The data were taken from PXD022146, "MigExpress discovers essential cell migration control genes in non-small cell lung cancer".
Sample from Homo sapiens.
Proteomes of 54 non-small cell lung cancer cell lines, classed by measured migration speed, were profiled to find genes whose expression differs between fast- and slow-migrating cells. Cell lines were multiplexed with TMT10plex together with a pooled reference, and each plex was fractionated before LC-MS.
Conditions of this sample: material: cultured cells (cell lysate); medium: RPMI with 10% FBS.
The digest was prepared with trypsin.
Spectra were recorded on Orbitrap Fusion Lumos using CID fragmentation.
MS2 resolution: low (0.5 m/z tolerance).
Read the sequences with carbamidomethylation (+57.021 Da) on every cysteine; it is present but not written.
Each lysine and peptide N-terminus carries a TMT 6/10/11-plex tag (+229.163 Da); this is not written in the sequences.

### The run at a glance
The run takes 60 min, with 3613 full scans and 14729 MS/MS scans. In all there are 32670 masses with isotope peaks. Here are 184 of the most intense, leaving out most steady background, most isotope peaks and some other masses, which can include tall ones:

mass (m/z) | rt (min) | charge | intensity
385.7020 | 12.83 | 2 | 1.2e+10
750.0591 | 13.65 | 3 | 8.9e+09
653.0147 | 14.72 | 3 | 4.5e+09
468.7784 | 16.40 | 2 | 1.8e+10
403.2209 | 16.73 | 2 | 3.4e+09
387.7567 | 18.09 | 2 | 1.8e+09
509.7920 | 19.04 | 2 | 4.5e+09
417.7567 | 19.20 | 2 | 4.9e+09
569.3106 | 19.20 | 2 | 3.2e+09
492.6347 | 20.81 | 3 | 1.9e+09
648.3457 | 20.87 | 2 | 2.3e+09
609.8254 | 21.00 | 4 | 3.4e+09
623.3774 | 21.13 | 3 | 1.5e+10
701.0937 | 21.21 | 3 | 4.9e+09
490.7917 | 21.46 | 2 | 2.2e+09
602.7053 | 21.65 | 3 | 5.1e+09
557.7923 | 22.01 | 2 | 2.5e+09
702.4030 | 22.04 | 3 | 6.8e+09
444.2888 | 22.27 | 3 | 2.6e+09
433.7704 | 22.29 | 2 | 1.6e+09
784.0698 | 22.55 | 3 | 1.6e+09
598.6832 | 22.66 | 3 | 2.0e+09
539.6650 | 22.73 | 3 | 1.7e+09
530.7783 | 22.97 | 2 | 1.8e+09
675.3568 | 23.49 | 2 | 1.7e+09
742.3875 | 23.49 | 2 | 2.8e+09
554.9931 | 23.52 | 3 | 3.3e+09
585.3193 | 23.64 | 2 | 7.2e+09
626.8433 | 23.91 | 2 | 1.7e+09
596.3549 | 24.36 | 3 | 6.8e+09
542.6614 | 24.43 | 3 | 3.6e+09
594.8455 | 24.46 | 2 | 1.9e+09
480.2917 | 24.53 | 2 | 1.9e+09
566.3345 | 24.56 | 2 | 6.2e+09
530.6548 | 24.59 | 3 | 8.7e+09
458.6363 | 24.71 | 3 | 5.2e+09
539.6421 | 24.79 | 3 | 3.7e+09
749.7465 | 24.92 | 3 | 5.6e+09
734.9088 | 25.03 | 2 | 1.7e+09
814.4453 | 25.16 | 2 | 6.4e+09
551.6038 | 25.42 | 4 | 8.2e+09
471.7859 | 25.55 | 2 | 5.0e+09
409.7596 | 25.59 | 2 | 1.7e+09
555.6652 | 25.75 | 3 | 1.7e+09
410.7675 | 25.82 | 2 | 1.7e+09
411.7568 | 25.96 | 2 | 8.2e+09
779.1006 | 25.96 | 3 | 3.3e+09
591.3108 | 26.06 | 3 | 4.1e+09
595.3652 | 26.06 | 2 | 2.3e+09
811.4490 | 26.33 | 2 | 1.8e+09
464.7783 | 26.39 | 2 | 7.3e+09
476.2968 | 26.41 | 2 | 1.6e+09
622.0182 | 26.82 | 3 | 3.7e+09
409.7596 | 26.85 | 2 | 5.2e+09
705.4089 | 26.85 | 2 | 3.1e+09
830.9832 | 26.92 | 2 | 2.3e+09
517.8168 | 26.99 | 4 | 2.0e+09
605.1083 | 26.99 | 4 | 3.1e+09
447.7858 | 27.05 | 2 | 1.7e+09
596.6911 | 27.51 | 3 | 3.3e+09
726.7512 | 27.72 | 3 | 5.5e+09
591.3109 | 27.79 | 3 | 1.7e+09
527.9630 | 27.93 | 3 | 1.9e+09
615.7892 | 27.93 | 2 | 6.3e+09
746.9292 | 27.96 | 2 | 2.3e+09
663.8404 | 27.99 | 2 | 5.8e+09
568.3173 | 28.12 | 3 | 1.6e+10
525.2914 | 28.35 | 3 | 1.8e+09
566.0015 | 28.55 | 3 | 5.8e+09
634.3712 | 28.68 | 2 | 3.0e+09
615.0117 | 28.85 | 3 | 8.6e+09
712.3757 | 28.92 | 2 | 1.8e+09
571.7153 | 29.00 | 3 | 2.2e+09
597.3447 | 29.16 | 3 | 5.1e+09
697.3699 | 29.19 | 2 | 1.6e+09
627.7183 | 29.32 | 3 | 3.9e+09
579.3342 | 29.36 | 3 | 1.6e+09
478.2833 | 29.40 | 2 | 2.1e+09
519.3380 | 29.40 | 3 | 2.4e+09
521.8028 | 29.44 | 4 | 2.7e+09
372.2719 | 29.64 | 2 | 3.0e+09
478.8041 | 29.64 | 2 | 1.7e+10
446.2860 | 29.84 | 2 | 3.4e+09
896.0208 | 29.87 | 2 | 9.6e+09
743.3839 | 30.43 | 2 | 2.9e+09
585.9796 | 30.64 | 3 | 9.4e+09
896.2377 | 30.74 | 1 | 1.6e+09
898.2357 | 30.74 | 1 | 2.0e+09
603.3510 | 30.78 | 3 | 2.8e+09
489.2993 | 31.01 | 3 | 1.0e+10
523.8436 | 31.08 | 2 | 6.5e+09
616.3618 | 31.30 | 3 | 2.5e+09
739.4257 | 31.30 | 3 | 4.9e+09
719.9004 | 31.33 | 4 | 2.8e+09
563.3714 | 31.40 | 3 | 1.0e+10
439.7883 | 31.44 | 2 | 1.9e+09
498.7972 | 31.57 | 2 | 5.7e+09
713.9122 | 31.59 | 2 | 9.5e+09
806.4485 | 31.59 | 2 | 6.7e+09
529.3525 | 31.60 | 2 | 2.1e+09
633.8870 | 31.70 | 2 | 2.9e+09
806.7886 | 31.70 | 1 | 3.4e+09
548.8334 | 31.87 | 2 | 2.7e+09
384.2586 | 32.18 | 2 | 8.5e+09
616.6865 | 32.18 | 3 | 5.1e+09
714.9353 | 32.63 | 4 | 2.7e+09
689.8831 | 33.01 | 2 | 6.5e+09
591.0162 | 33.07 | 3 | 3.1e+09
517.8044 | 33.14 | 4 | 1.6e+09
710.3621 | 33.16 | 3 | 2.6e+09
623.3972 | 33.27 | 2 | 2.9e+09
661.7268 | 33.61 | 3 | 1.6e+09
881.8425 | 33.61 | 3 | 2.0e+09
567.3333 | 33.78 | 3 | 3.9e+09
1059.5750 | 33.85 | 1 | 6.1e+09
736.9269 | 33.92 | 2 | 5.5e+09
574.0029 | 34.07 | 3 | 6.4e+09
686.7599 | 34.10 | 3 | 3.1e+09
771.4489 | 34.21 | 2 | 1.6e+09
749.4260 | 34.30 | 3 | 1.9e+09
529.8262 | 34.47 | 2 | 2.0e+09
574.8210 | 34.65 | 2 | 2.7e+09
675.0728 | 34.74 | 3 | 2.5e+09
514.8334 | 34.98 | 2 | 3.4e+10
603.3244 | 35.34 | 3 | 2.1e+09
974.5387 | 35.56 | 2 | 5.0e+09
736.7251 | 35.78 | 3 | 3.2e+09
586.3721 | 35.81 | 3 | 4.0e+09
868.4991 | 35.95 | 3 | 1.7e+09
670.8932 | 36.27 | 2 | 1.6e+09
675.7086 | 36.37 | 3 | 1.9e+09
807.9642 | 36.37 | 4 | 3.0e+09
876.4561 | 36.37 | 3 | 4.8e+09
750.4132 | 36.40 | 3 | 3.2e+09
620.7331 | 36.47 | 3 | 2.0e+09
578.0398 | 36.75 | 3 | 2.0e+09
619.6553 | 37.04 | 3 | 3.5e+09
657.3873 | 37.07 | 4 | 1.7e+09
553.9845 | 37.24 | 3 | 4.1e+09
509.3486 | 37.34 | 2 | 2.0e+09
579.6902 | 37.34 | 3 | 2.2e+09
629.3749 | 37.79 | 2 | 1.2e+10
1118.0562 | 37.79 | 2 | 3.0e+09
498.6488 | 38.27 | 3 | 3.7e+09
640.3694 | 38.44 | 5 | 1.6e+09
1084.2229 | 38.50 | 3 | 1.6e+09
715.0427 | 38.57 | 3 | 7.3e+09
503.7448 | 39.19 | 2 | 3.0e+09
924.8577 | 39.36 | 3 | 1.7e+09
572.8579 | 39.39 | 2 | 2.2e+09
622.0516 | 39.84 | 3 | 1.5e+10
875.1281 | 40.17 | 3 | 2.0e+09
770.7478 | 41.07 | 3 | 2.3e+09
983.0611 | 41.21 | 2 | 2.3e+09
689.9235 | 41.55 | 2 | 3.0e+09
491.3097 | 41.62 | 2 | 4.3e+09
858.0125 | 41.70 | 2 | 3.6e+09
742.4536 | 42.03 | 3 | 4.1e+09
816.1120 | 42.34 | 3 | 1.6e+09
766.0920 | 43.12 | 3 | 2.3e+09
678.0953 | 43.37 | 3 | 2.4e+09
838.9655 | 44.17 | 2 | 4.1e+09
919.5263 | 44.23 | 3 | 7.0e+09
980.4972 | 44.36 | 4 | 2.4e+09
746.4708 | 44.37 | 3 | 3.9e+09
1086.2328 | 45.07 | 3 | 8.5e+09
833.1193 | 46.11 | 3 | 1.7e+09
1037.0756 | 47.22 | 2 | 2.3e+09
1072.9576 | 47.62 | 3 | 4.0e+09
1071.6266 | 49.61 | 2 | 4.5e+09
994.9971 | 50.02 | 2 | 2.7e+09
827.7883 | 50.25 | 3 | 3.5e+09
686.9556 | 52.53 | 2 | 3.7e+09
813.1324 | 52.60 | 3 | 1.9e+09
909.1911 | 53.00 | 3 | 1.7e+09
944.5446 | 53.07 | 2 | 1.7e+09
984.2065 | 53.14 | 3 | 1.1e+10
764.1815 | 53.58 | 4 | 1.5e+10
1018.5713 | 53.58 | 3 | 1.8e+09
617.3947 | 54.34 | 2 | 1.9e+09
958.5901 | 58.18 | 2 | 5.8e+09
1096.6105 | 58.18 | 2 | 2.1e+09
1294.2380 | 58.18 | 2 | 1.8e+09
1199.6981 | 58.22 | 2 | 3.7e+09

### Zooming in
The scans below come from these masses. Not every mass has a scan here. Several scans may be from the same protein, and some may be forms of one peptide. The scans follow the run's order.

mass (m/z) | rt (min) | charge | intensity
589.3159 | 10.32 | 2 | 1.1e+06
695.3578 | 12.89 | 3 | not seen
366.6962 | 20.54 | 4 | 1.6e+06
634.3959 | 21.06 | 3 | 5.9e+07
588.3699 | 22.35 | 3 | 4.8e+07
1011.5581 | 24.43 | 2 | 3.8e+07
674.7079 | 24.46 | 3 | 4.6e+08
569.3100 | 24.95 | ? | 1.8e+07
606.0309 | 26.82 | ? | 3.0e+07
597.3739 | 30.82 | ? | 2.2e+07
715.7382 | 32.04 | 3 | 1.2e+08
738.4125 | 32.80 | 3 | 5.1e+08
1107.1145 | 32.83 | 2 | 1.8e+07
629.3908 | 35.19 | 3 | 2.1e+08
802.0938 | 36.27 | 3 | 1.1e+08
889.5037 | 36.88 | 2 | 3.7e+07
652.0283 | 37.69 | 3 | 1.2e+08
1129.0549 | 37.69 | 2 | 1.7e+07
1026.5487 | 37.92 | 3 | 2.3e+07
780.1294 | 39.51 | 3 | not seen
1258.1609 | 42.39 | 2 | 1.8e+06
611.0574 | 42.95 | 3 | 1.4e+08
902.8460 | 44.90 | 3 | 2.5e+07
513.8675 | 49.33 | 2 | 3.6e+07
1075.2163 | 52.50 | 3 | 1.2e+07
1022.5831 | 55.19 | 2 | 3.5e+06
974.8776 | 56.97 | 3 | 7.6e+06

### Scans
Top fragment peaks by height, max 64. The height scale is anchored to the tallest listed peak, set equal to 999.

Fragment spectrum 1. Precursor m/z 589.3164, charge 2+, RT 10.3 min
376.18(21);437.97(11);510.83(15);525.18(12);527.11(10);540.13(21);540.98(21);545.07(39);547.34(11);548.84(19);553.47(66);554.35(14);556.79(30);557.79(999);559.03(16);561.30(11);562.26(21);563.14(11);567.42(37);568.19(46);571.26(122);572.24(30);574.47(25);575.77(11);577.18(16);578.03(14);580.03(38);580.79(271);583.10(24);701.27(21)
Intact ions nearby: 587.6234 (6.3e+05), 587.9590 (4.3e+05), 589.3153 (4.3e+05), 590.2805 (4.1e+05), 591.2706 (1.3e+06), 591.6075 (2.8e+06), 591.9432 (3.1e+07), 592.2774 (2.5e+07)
Annotated peaks: no assignments
Likeliest peptide: unassigned

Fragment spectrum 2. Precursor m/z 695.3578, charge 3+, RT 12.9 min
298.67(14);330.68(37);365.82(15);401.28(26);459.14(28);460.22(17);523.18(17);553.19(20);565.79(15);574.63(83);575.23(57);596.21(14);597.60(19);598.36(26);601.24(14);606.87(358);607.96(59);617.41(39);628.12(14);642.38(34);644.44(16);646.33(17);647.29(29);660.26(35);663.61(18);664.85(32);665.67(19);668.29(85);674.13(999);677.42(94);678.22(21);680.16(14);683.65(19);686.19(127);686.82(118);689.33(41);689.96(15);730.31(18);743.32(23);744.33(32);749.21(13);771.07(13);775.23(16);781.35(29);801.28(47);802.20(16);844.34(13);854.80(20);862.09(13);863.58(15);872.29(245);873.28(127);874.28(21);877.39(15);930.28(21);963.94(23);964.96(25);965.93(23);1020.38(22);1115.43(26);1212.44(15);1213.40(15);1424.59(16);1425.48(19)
Annotated peaks:
- y3^2, 330.68
- b9-H2O^2, 553.19
- y14-H2O^3, 574.63
- y9^2, 606.87
- y3, 660.26
- y11^2, 677.42
- parent-H2O^3, 689.33
- b13^2, 781.35
- b5, 801.28
- b5 13C, 802.20
- b14^2, 854.80
- b6, 872.29
- b6 13C, 873.28
- y8, 1115.43
Likeliest peptide: DQQEAAPPGSVDHM[Oxidation]K
ID confidence: very strong
Lower-ranked matches: none close

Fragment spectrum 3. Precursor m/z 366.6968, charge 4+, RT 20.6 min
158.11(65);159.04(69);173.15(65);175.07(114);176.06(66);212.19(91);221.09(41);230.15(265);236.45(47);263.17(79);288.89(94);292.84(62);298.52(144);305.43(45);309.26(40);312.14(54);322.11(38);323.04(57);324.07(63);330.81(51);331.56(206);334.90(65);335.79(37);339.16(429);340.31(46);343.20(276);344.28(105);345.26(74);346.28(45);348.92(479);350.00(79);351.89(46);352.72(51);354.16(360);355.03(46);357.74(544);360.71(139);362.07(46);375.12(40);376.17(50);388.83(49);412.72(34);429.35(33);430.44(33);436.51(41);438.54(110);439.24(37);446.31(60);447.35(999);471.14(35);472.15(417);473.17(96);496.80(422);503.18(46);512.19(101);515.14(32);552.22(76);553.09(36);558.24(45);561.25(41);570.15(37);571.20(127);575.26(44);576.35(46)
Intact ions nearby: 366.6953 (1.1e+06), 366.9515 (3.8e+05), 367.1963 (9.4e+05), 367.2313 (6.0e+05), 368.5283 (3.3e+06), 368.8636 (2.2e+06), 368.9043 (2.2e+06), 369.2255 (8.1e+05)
Annotated peaks:
- immonium W, 159.04
- y1, 175.07
- y6^3, 298.52
- y2, 312.14
- y7^3, 331.56
- b1, 343.20
- y5^2, 354.16
- y6^2, 447.35
- b2, 472.15
- b2 13C, 473.17
- y7^2, 496.80
- b6^2, 512.19
- y4, 570.15
- b3, 571.20
Likeliest peptide: IQ[Deamidated]VWHEEHR
ID confidence: very strong
Lower-ranked matches: none close

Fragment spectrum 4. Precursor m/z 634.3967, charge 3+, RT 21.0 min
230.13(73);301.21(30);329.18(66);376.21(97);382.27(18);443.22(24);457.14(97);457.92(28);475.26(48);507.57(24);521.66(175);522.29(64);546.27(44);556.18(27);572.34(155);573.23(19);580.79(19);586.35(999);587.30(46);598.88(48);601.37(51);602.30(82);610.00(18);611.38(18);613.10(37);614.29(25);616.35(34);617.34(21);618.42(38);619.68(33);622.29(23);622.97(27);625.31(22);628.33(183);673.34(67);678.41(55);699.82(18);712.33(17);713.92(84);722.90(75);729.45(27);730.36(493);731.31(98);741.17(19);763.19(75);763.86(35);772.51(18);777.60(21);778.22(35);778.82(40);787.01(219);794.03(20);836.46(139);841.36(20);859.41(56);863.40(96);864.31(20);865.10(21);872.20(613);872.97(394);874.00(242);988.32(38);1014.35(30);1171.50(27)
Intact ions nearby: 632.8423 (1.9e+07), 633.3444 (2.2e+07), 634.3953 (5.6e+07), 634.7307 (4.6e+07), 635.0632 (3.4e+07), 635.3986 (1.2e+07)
Annotated peaks:
- a1, 301.21
- b1, 329.18
- y1, 376.21
- b2 or b4^2, 457.14
- y2, 475.26
- b5^2, 521.66
- y3, 546.27
- b3, 556.18
- b6^2, 586.35
- y4-NH3, 616.35
- parent-H2O^3, 628.33
- y8^2, 673.34
- b8^2, 678.41
- b9^2 or y9-H2O^2, 713.92
- y9^2, 722.90
- y5, 730.36
- y5 13C, 731.31
- y10^2, 787.01
- y6, 859.41
- b6, 1171.50
Likeliest peptide: VQVKEEPSAVK
ID confidence: very strong
Lower-ranked matches: none close

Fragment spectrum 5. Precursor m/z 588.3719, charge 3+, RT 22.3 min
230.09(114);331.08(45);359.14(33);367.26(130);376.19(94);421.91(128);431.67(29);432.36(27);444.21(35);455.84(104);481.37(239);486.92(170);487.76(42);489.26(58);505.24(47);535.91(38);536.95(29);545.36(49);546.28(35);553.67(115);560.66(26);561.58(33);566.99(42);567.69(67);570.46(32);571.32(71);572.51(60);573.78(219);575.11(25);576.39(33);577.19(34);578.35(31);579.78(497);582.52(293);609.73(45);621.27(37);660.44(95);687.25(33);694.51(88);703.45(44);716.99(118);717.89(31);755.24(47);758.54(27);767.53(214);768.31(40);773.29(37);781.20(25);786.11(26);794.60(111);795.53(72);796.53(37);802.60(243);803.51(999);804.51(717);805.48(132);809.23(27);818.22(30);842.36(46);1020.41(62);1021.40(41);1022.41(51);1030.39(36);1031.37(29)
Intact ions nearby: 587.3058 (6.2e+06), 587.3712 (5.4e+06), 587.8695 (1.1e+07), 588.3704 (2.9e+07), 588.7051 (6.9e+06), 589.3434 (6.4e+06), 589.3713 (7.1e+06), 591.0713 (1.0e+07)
Annotated peaks:
- b1, 331.08
- y2^2, 367.26
- y1, 376.19
- b2, 444.21
- y4^2, 481.37
- b3, 545.36
- parent-H2O^3, 582.52
- y7^2, 660.44
- b8^2, 694.51
- y8^2, 716.99
- b5, 802.60
Likeliest peptide: TLTQEVEKK
ID confidence: very strong
Lower-ranked matches: none close

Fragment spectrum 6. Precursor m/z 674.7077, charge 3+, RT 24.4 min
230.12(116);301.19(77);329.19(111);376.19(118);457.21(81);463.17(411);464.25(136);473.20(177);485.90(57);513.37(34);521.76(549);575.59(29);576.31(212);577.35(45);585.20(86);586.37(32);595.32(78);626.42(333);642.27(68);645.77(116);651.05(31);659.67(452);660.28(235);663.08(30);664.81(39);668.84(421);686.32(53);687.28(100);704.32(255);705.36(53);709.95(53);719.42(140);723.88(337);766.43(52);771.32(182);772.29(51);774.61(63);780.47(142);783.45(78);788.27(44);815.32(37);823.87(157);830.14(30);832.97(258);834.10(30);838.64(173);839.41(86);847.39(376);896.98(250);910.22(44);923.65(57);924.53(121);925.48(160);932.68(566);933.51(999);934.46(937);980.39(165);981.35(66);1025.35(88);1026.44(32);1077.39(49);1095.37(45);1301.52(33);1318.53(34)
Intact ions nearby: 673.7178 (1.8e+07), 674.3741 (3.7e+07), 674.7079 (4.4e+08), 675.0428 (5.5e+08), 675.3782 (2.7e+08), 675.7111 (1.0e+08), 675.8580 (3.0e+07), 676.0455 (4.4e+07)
Annotated peaks:
- a1, 301.19
- b1, 329.19
- y1, 376.19
- b2, 457.21
- y2, 463.17
- b7^2, 521.76
- y3, 576.31
- y3 13C, 577.35
- b3, 585.20
- b3 13C, 586.37
- b8^2, 595.32
- y8^2, 626.42
- b4, 642.27
- b9^2, 659.67
- parent-H2O^3, 668.84
- y4-H2O, 686.32
- y4-NH3, 687.28
- y4, 704.32
- y4 13C, 705.36
- y10^2, 719.42
- b10^2, 723.88
- b5, 771.32
- b5 13C, 772.29
- b11^2, 780.47
- y11^2, 783.45
- b12^2, 823.87
- y12^2, 847.39
- y6, 980.39
- y6 13C, 981.35
- y7, 1095.37
- b9-NH3, 1301.52
- b9, 1318.53
Likeliest peptide: VQQGERDFEQISK
ID confidence: very strong
Lower-ranked matches: none close

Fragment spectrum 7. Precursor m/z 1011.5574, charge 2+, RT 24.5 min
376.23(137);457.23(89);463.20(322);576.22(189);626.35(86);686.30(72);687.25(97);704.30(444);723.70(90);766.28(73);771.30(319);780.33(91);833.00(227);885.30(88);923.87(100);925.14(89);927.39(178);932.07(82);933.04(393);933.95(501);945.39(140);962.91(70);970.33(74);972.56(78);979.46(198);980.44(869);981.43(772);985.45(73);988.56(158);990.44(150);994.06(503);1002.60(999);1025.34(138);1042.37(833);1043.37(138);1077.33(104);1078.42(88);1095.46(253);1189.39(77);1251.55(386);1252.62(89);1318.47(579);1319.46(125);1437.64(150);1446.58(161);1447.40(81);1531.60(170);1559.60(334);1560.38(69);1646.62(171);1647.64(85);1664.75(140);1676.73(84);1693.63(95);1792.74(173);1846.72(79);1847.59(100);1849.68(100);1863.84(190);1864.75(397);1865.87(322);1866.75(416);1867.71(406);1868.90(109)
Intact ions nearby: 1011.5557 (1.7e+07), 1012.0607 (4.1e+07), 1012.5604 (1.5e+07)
Same neutral mass as scan 6, at another charge and at about the same time. The peaks in common include that scan's b11^2, y1, y2, y3, y4, y6, y7 and y8^2.
Annotated peaks:
- y1, 376.23
- b2, 457.23
- y2, 463.20
- y3, 576.22
- y8^2, 626.35
- y4-H2O, 686.30
- y4-NH3, 687.25
- y4, 704.30
- b10^2, 723.70
- b5, 771.30
- b11^2, 780.33
- b6, 927.39
- y6, 980.44
- parent-H2O^2, 1002.60
- b7-NH3, 1025.34
- b7, 1042.37
- b7 13C, 1043.37
- y7, 1095.46
- b8, 1189.39
- y8, 1251.55
- y8 13C, 1252.62
- b9, 1318.47
- b9 13C, 1319.46
- y10, 1437.64
- b10, 1446.58
- b10 13C, 1447.40
- b11, 1559.60
- b12, 1646.62
- b12 13C, 1647.64
- y12-NH3, 1676.73
- y12, 1693.63
Likeliest peptide: VQQGERDFEQISK
ID confidence: very strong
Lower-ranked matches: none close

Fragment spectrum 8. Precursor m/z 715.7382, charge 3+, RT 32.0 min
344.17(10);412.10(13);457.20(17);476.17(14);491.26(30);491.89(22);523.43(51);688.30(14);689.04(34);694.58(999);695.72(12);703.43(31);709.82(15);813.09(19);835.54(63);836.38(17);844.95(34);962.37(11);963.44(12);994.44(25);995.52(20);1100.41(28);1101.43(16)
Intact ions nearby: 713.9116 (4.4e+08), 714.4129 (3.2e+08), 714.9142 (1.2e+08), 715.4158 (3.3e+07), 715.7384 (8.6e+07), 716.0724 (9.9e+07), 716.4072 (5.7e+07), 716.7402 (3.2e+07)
Annotated peaks:
- b1, 344.17
- y7^2, 523.43
- b11^2, 835.54
- y13^2, 844.95
- b8, 1100.41
- b8 13C, 1101.43
Likeliest peptide: NIPMSVNDIVKPGM[Oxidation]R
ID confidence: strong
Lower-ranked matches: none close

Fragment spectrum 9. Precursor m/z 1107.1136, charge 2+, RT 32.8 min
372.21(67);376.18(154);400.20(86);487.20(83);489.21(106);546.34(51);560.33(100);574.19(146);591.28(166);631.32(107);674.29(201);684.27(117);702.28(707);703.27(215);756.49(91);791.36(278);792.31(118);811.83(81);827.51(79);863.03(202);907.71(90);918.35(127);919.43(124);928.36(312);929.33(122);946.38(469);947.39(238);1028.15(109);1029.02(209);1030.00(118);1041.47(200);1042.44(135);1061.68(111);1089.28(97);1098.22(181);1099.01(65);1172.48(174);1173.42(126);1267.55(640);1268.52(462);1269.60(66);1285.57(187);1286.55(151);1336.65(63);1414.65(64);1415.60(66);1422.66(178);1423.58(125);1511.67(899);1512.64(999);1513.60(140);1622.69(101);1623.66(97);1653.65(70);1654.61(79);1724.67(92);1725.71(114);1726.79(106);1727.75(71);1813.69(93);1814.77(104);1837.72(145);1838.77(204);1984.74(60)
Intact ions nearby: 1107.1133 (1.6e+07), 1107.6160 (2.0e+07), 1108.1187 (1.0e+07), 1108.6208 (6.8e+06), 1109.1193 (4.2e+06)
Annotated peaks:
- a2, 372.21
- y1, 376.18
- b2, 400.20
- b3, 487.20
- y2, 489.21
- a4, 546.34
- y3, 560.33
- b4, 574.19
- y4, 631.32
- a5, 674.29
- b5-H2O, 684.27
- b5, 702.28
- b5 13C, 703.27
- y11^2, 756.49
- y5, 791.36
- y5 13C, 792.31
- b13^2, 827.51
- b14^2, 863.03
- a7, 918.35
- y6, 928.36
- b7, 946.38
- b7 13C, 947.39
- y7, 1041.47
- y7 13C, 1042.44
- parent-H2O^2, 1098.22
- b9, 1172.48
- b9 13C, 1173.42
- y9, 1267.55
- y9 13C, 1268.52
- b10, 1285.57
- b10 13C, 1286.55
- y10, 1414.65
- y10 13C, 1415.60
- b11, 1422.66
- b11 13C, 1423.58
- y11, 1511.67
- y11 13C, 1512.64
- y12-NH3, 1622.69
- y12-NH3 13C, 1623.66
- b13, 1653.65
- b13 13C, 1654.61
- b14, 1724.67
- b14 13C, 1725.71
- y13, 1726.79
- y13 13C, 1727.75
- y14, 1813.69
- y14 13C, 1814.77
- b15, 1837.72
- b15 13C, 1838.77
Likeliest peptide: GISSQPFPELHCAALK
ID confidence: very strong
Lower-ranked matches: none close

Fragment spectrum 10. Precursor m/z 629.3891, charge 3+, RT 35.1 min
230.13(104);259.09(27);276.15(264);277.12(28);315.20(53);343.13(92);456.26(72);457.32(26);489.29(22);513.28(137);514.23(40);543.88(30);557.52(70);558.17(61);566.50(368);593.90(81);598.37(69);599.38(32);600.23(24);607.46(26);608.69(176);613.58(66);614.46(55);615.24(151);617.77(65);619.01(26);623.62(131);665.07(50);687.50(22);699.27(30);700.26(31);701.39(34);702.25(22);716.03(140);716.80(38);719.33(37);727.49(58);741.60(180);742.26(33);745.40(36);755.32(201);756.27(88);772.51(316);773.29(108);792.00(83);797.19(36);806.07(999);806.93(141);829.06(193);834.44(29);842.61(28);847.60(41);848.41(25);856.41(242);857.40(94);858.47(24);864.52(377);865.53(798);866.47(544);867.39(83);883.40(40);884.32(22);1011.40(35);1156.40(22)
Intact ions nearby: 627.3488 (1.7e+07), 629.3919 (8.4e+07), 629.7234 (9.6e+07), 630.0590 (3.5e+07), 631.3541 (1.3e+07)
Annotated peaks:
- y2-NH3, 259.09
- y2, 276.15
- a1, 315.20
- b1, 343.13
- b2, 456.26
- b2 13C, 457.32
- b3, 513.28
- b3 13C, 514.23
- y7^2, 566.50
- parent-H2O^3, 623.62
- y9^2, 687.50
- y10^2, 716.03
- b9^2, 741.60
- y4-NH3, 745.40
- b5, 755.32
- b5 13C, 756.27
- y11^2, 772.51
- b10^2, 806.07
- b11^2, 856.41
- b6-H2O, 865.53
- b6-H2O 13C, 866.47
- b6, 883.40
- b6 13C, 884.32
- b7, 1011.40
Likeliest peptide: ILGLEQQLKETR
ID confidence: very strong
Lower-ranked matches: none close

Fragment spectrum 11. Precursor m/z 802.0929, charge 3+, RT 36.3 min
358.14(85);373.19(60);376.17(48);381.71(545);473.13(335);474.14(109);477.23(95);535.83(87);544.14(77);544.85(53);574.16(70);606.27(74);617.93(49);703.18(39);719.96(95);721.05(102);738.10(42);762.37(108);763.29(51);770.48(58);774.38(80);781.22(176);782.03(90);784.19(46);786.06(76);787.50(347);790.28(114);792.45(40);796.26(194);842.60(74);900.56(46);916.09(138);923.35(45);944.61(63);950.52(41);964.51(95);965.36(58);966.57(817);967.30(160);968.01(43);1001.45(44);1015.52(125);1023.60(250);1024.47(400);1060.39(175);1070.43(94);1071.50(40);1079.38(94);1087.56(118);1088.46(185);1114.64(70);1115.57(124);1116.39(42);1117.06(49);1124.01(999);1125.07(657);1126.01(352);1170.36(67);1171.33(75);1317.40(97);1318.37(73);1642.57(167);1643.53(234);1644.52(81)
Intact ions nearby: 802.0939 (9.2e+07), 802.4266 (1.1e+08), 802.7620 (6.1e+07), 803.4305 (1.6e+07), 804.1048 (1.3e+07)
Annotated peaks:
- b1, 358.14
- y1, 376.17
- y4^2, 381.71
- b2, 473.13
- b2 13C, 474.14
- y2, 477.23
- y7^2, 544.14
- b3, 574.16
- y3, 606.27
- y8^2, 617.93
- b4-H2O, 703.18
- y10^2, 719.96
- b4, 721.05
- y4, 762.37
- y4 13C, 763.29
- y11^2, 770.48
- parent-H2O^3, 796.26
- y13^2, 842.60
- y14^2, 916.09
- b15^2, 964.51
- y15^2, 966.57
- b8, 1023.60
- y16^2, 1024.47
- y7-NH3, 1070.43
- y7-NH3 13C, 1071.50
- y7, 1087.56
- b9, 1170.36
- b10, 1317.40
- b10 13C, 1318.37
- b13, 1642.57
Likeliest peptide: QDTFSGTGFFPLDRETK
ID confidence: very strong
Lower-ranked matches: none close

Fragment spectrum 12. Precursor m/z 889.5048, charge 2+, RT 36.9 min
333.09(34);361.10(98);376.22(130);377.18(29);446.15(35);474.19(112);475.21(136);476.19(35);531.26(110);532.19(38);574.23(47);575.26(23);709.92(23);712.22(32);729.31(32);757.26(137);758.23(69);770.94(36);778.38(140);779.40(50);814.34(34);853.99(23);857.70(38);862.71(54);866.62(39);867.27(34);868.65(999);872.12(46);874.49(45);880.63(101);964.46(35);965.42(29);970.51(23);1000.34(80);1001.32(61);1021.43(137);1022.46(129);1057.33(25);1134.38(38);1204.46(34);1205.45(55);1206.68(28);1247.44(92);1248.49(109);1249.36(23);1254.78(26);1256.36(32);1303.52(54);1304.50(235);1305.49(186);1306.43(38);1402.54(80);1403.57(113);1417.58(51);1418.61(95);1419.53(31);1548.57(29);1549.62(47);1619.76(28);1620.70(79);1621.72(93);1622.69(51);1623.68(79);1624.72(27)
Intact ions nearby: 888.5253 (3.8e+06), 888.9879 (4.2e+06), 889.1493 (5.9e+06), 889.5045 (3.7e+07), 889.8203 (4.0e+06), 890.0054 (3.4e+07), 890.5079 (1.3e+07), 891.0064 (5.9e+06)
Annotated peaks:
- a1, 333.09
- b1, 361.10
- y1, 376.22
- y1 13C, 377.18
- a2, 446.15
- b2, 474.19
- y2, 475.21
- y2 13C, 476.19
- b3, 531.26
- b3 13C, 532.19
- y3, 574.23
- y3 13C, 575.26
- a5, 729.31
- b5, 757.26
- b5 13C, 758.23
- y5, 778.38
- y5 13C, 779.40
- b6, 814.34
- parent-H2O^2, 880.63
- y7, 964.46
- b8, 1000.34
- b8 13C, 1001.32
- y8, 1021.43
- b9, 1057.33
- b10, 1204.46
- y10, 1247.44
- b11, 1303.52
- y11, 1304.50
- y11 13C, 1305.49
- b12, 1402.54
- y12, 1417.58
Likeliest peptide: MLGPEGGEGFVVK
ID confidence: very strong
Lower-ranked matches: none close

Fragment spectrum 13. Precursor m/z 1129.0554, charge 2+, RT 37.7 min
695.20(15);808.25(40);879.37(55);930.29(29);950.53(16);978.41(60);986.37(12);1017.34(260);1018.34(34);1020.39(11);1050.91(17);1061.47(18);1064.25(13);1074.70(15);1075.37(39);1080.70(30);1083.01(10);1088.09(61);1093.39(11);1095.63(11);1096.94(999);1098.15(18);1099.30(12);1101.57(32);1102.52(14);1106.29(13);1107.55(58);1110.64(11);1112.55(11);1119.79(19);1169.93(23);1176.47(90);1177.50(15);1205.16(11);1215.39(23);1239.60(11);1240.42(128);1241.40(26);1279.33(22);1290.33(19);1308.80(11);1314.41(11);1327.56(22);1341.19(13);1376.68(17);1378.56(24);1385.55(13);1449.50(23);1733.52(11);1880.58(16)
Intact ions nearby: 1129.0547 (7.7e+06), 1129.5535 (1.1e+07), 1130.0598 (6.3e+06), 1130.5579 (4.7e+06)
Annotated peaks:
- b5, 808.25
- b6, 879.37
- y7, 930.29
- b7, 978.41
- y8, 1017.34
- y8 13C, 1018.34
- b8-H2O, 1107.55
- b9, 1240.42
- b9 13C, 1241.40
- y10, 1279.33
- b10, 1327.56
- y11, 1378.56
- y12, 1449.50
Likeliest peptide: FFGNLAVM[Oxidation]DSPQQICER
ID confidence: very strong
Lower-ranked matches: none close

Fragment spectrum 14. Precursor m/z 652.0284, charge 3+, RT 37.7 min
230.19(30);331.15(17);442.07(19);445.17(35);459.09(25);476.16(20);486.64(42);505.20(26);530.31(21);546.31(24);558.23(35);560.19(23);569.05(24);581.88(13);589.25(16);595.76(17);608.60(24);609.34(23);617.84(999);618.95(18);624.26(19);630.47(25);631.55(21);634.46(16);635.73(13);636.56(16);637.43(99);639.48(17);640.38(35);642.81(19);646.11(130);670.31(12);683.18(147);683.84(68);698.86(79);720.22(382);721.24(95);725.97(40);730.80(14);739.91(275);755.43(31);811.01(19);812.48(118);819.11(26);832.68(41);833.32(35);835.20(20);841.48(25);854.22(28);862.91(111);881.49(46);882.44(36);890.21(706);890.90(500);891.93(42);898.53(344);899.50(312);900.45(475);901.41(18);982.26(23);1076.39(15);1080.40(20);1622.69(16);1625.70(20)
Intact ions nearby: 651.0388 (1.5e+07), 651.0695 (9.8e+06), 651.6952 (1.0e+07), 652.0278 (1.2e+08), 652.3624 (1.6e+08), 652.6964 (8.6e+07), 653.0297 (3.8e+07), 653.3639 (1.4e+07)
Annotated peaks:
- b1, 331.15
- b2, 445.17
- y3-NH3, 459.09
- y3, 476.16
- b5^2, 486.64
- a3, 530.31
- b3, 558.23
- b6^2, 560.19
- b7^2, 617.84
- parent-H2O^3, 646.11
- b8^2, 683.18
- y9^2, 698.86
- y5, 720.22
- y5 13C, 721.24
- b9^2, 739.91
- y10^2, 755.43
- y11^2, 812.48
- y6, 835.20
- b11-H2O^2, 881.49
- b11^2, 890.21
- y7, 982.26
Likeliest peptide: TNIGKFDMIWDR
ID confidence: very strong
Lower-ranked matches: none close

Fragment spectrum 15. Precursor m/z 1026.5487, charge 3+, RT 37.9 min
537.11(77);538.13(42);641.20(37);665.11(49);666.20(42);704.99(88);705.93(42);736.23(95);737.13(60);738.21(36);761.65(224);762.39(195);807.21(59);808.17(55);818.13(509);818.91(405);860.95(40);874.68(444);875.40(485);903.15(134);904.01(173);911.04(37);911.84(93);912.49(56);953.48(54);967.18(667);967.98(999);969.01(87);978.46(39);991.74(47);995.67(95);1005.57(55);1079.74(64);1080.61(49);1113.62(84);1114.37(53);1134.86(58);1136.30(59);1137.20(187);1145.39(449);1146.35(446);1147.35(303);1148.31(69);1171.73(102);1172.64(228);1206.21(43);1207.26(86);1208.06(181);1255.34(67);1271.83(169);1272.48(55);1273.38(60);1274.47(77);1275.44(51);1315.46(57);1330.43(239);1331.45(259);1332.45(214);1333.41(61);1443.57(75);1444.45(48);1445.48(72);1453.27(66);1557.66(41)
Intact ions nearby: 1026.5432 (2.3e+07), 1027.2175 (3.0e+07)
Annotated peaks:
- y4, 537.11
- y5, 665.11
- b11^2, 704.99
- y6, 736.23
- b12^2, 761.65
- y7, 807.21
- b13^2, 818.13
- b14^2, 874.68
- b15^2, 903.15
- b16^2, 967.18
- b7, 978.46
- b18^2, 1079.74
- b19^2, 1136.30
- y10, 1145.39
- b20^2, 1171.73
- b21^2, 1207.26
- y11, 1273.38
- y12, 1330.43
- y13, 1443.57
- y13 13C, 1444.45
Likeliest peptide: TVLHANLAACQLLLGQPQLAAQSCDR
ID confidence: very strong
Lower-ranked matches: none close

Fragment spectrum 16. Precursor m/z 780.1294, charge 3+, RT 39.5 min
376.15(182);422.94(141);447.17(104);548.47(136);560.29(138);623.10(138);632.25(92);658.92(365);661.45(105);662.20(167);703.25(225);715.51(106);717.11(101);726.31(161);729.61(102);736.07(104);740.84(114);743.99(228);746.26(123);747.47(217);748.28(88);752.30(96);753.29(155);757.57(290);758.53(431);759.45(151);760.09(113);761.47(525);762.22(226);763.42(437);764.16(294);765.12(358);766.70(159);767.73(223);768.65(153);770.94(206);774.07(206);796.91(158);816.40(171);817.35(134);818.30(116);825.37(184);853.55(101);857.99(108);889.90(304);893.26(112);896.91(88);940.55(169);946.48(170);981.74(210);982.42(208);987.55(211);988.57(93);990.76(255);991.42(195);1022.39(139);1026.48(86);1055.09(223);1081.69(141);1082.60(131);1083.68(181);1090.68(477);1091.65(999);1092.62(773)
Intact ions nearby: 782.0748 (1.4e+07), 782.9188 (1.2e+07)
Annotated peaks:
- y1, 376.15
- y2, 447.17
- y3, 560.29
- y8^2, 658.92
- b10^2, 761.47
- y10^2, 796.91
- b11^2, 825.37
- y11^2, 853.55
- b12^2, 889.90
- y13^2, 940.55
- b13^2, 946.48
- y14^2, 991.42
- b7, 1022.39
Likeliest peptide: QTSSIFEAAKQELAK
ID confidence: very strong
Lower-ranked matches: none close

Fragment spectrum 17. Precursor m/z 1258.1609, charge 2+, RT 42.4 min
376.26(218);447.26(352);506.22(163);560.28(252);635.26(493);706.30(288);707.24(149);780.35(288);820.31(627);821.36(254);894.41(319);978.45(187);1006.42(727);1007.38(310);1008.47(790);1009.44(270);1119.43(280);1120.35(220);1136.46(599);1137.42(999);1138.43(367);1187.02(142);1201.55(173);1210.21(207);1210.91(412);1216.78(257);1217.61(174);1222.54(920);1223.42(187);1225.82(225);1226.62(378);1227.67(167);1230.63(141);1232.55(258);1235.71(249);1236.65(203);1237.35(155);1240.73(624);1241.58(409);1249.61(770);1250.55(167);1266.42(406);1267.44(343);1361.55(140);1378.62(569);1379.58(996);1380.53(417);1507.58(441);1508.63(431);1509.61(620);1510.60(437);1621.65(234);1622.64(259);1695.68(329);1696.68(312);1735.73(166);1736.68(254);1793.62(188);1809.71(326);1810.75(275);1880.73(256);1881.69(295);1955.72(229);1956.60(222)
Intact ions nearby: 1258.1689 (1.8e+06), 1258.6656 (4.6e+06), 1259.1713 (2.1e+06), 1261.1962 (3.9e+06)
Annotated peaks:
- y1, 376.26
- y2, 447.26
- b2, 506.22
- y3, 560.28
- b3, 635.26
- b4, 706.30
- b4 13C, 707.24
- y5, 780.35
- b5, 820.31
- b5 13C, 821.36
- y6, 894.41
- a6, 978.45
- b6, 1006.42
- b6 13C, 1007.38
- y7, 1008.47
- y7 13C, 1009.44
- b7-H2O or y8-NH3, 1119.43
- y8, 1136.46
- b7, 1137.42
- b7 13C, 1138.43
- y9-NH3, 1232.55
- y9, 1249.61
- y9 13C, 1250.55
- b8, 1266.42
- b8 13C, 1267.44
- b9-H2O or y10-NH3, 1361.55
- y10, 1378.62
- b9, 1379.58
- b9 13C, 1380.53
- b10, 1507.58
- b10 13C, 1508.63
- y11, 1509.61
- y11 13C, 1510.60
- b11, 1621.65
- b11 13C, 1622.64
- y12, 1695.68
- y12 13C, 1696.68
- b12, 1735.73
- y13, 1809.71
- y13 13C, 1810.75
- y14, 1880.73
- y14 13C, 1881.69
- b14, 1955.72
- b14 13C, 1956.60
Likeliest peptide: LYEANWMELQNNGYIAK
ID confidence: very strong
Lower-ranked matches: none close

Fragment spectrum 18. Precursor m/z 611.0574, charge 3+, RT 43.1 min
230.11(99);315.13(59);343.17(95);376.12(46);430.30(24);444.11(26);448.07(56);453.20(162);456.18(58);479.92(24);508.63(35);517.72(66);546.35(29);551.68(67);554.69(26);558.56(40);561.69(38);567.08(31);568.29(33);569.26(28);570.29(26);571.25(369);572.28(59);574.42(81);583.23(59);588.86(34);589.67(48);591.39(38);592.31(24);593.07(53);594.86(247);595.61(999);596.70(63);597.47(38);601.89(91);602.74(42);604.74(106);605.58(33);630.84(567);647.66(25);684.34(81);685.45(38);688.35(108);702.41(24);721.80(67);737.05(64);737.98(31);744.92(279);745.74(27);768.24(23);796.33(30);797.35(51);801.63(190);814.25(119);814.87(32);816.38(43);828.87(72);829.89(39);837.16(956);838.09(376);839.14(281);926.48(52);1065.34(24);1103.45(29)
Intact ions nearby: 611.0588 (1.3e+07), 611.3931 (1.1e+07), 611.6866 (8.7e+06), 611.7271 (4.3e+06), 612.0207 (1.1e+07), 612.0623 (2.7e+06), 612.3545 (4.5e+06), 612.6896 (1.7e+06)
Annotated peaks:
- a1, 315.13
- b1, 343.17
- y1, 376.12
- b2, 456.18
- y5^2, 517.72
- b3, 571.25
- b3 13C, 572.28
- y6^2, 574.42
- y7^2, 630.84
- b4, 684.34
- b4 13C, 685.45
- y8^2, 688.35
- y9^2, 744.92
- b5, 797.35
Likeliest peptide: LLDLLKGDEK
ID confidence: very strong
Lower-ranked matches: none close

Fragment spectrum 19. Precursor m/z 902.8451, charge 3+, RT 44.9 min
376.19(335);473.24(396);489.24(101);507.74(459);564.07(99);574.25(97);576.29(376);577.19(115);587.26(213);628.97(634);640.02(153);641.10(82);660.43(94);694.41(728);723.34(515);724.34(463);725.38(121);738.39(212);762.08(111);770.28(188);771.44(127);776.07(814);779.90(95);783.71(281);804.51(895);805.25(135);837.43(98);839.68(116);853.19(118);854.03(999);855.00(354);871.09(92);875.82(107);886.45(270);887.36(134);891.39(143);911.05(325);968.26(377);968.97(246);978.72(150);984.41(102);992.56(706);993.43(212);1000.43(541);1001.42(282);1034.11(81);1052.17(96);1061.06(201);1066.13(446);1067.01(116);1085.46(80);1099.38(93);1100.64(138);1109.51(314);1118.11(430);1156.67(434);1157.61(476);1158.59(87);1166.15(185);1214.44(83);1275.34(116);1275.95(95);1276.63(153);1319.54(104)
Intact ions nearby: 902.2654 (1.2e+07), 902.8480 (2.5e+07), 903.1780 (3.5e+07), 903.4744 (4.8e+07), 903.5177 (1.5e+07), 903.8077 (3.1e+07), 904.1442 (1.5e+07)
Annotated peaks:
- y1, 376.19
- y2, 489.24
- b5^2, 507.74
- y3, 576.29
- y3 13C, 577.19
- b1, 587.26
- b7^2, 628.97
- y9^2, 660.43
- b8^2, 694.41
- y4, 723.34
- b9^2, 776.07
- b10^2, 804.51
- b11^2, 854.03
- y5, 886.45
- y5 13C, 887.36
- b12^2, 911.05
- y14^2, 968.26
- b13^2, 992.56
- y6, 1000.43
- y6 13C, 1001.42
- b14^2, 1066.13
- b15-H2O^2, 1100.64
- b15^2, 1109.51
- y8, 1156.67
- b16^2, 1166.15
- y9, 1319.54
Likeliest peptide: KIAQDLEMYGVNYFSIK
ID confidence: very strong
Lower-ranked matches: none close

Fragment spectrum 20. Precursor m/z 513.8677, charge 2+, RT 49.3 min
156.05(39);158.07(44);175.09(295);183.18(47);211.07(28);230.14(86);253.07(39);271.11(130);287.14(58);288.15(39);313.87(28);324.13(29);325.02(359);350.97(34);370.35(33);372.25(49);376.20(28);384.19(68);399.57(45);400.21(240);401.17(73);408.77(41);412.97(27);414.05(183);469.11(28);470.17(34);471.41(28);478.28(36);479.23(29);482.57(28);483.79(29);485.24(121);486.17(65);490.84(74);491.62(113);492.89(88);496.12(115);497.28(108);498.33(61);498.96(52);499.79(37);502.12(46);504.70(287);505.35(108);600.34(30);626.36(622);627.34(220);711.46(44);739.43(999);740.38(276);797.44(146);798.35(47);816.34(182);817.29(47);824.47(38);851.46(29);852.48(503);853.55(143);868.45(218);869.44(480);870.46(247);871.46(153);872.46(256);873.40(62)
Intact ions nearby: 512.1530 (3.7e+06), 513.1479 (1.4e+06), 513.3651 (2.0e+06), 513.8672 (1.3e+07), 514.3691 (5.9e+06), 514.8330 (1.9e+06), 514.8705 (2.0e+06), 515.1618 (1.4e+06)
Annotated peaks:
- y1-NH3, 158.07
- y1, 175.09
- y2-NH3, 271.11
- b1, 287.14
- y2, 288.15
- a2, 372.25
- y3-NH3, 384.19
- b2, 400.21
- y3, 401.17
- a3, 485.24
- parent-H2O^2, 504.70
- b4, 626.36
- y5, 627.34
- a5, 711.46
- b5, 739.43
- b6, 852.48
- b6 13C, 853.55
Likeliest peptide: GLILLIR
ID confidence: weak
Lower-ranked matches: GLLLLLR [very weak]; GLLILLR [very weak]; GLILLLR [very weak]
I/L variants: identical fragment masses.

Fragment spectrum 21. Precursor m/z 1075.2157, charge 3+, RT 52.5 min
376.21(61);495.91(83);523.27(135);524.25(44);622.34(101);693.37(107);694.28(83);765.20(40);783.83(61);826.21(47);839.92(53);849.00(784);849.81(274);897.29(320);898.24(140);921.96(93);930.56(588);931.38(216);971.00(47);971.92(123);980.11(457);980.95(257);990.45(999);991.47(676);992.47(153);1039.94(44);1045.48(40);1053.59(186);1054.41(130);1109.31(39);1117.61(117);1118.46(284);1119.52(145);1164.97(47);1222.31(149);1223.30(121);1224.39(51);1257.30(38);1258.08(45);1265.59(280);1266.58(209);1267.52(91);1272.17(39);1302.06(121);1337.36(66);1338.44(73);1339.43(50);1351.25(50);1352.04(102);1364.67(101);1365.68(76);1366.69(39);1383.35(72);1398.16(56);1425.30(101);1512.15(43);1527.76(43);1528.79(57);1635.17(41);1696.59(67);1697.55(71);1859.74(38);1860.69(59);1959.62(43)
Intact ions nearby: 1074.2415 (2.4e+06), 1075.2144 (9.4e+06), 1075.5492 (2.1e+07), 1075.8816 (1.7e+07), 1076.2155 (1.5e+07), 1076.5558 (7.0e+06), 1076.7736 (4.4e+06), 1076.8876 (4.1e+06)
Annotated peaks:
- y1, 376.21
- y7^2, 495.91
- y2, 523.27
- y2 13C, 524.25
- y3, 622.34
- y4, 693.37
- b5, 826.21
- b13-H2O^2, 839.92
- b13^2, 849.00
- b6, 897.29
- b6 13C, 898.24
- b14^2, 930.56
- b15-H2O^2, 971.00
- b15^2, 980.11
- y7, 990.45
- y7 13C, 991.47
- b16^2, 1053.59
- b8, 1109.31
- b17^2, 1117.61
- y8, 1118.46
- y8 13C, 1119.52
- b9, 1222.31
- b9 13C, 1223.30
- y9, 1265.59
- y9 13C, 1266.58
- b21^2, 1302.06
- b22^2, 1351.25
- y10, 1364.67
- y10 13C, 1365.68
- y11, 1527.76
- b13, 1696.59
- b13 13C, 1697.55
- b14, 1859.74
Likeliest peptide: FDCSSAPDICSNLYVFQPSLAVFK
ID confidence: very strong
Lower-ranked matches: none close

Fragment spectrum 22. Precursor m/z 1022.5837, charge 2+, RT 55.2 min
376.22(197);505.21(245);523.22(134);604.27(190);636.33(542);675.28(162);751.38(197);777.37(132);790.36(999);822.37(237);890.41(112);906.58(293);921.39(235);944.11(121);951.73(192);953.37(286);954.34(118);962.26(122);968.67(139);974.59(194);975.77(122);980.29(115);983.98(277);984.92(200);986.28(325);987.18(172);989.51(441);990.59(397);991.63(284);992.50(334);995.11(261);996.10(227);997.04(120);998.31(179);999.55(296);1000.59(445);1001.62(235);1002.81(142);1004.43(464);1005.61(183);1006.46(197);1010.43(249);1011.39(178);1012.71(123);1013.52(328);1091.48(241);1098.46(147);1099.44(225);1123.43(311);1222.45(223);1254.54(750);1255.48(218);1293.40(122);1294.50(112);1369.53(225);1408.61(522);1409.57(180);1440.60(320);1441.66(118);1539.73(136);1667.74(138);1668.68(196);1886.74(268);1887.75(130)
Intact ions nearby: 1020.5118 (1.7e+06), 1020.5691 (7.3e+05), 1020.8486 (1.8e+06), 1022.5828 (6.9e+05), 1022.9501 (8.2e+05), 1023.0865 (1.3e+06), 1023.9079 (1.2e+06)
Annotated peaks:
- y1, 376.22
- b2, 505.21
- y2, 523.22
- b3, 604.27
- y3, 636.33
- b4, 675.28
- y4, 751.38
- b5, 790.36
- y5, 822.37
- y6, 921.39
- b6, 953.37
- b6 13C, 954.34
- b7, 1010.43
- b7 13C, 1011.39
- parent-H2O^2, 1013.52
- y8, 1091.48
- b8, 1123.43
- b9, 1222.45
- y9, 1254.54
- y9 13C, 1255.48
- y10, 1369.53
- b11, 1408.61
- b11 13C, 1409.57
- y11, 1440.60
- y11 13C, 1441.66
- y12, 1539.73
- y13, 1667.74
- b13, 1668.68
Likeliest peptide: FQVADYGIVADLFK
ID confidence: very strong
Lower-ranked matches: none close

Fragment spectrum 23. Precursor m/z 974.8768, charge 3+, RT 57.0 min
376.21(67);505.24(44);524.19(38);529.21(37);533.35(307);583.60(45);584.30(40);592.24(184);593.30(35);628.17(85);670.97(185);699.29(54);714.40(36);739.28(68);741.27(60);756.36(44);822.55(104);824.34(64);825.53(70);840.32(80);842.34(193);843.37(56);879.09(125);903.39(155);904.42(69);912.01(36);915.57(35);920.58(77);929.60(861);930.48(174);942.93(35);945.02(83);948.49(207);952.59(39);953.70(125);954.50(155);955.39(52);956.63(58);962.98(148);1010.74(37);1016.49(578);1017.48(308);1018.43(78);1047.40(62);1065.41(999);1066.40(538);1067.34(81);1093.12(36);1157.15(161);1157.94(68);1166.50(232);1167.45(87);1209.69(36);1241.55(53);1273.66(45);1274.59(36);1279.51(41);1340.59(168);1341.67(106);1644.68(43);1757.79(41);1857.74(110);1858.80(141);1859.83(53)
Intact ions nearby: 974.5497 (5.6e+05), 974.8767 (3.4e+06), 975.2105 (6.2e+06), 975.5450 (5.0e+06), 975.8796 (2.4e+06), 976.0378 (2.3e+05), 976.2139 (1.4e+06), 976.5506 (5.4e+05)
Annotated peaks:
- y1, 376.21
- y2, 505.24
- b2, 529.21
- y7^2, 533.35
- y8^2, 583.60
- y3, 592.24
- y3 13C, 593.30
- b10^2, 670.97
- b4, 699.29
- b11^2, 714.40
- y4, 739.28
- b5, 756.36
- b13^2, 822.55
- y5, 840.32
- b14^2, 879.09
- b6, 903.39
- b6 13C, 904.42
- b15-H2O^2, 920.58
- b15^2, 929.60
- y15-H2O^2, 945.02
- y15^2, 953.70
- b7, 1016.49
- b7 13C, 1017.48
- y7-H2O, 1047.40
- y7, 1065.41
- y7 13C, 1066.40
- b19-H2O^2, 1157.15
- y8, 1166.50
- y8 13C, 1167.45
- b20^2, 1209.69
- b9, 1241.55
- y9, 1279.51
- b10, 1340.59
- b10 13C, 1341.67
Likeliest peptide: IWGLGFLPQVSTDLTPQTFSEK
ID confidence: very strong
Lower-ranked matches: none close

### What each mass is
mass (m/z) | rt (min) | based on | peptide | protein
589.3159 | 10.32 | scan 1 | unlabelled | -
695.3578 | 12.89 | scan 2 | DQQEAAPPGSVDHM[Oxidation]K | CGN
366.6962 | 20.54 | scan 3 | IQ[Deamidated]VWHEEHR | MSN
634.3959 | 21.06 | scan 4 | VQVKEEPSAVK | MKI67
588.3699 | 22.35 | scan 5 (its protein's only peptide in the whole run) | TLTQEVEKK | ELF1 (rests on one peptide)
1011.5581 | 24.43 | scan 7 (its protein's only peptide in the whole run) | VQQGERDFEQISK | SNX2 (rests on one peptide)
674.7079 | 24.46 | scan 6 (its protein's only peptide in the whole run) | VQQGERDFEQISK | SNX2 (rests on one peptide)
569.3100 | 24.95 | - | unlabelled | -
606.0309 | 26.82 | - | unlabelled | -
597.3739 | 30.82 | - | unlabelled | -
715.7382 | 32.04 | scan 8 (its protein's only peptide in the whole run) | NIPMSVNDIVKPGM[Oxidation]R | DNAJB4 (rests on one peptide)
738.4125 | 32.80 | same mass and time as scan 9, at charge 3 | GISSQPFPELHCAALK | PSMD5
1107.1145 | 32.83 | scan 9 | GISSQPFPELHCAALK | PSMD5
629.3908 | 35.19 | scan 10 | ILGLEQQLKETR | CGN
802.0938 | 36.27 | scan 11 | QDTFSGTGFFPLDRETK | USP15
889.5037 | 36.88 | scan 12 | MLGPEGGEGFVVK | HNRNPF
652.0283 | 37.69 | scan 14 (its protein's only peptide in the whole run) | TNIGKFDMIWDR | TPMT (rests on one peptide)
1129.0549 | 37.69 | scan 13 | FFGNLAVM[Oxidation]DSPQQICER | PSMD5
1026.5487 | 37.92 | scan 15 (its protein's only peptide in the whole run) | TVLHANLAACQLLLGQPQLAAQSCDR | FKBPL (rests on one peptide)
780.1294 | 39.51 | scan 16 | QTSSIFEAAKQELAK | PNPLA6
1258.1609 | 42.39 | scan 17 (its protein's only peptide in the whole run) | LYEANWMELQNNGYIAK | ERCC3 (rests on one peptide)
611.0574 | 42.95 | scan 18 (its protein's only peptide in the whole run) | LLDLLKGDEK | ODAD3 (rests on one peptide)
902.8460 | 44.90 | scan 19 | KIAQDLEMYGVNYFSIK | MSN
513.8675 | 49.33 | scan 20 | GLILLIR (I or L uncertain) | OR8U9 (or a close relative)
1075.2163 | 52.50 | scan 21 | FDCSSAPDICSNLYVFQPSLAVFK | DNAJC10
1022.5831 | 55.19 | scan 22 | FQVADYGIVADLFK | ETFA
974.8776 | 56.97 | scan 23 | IWGLGFLPQVSTDLTPQTFSEK | DNAJC10

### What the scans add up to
- Scans 2 and 10: 2 peptides of Cingulin (CGN, Q9P2M7). These scans cover residues 301-315 and 739-750 of its 1203 residues.
- Scans 3 and 19: 2 peptides of Moesin (MSN, P26038). These scans cover residues 172-180 and 193-209 of its 577 residues.
- Scans 9 and 13: 2 peptides of 26S proteasome non-ATPase regulatory subunit 5 (PSMD5, Q16401). These scans cover residues 276-292 and 401-416 of its 504 residues.
- Scans 21 and 23: 2 peptides of DnaJ homolog subfamily C member 10 (DNAJC10, Q8IXB1). These scans cover residues 401-424 and 662-683 of its 793 residues.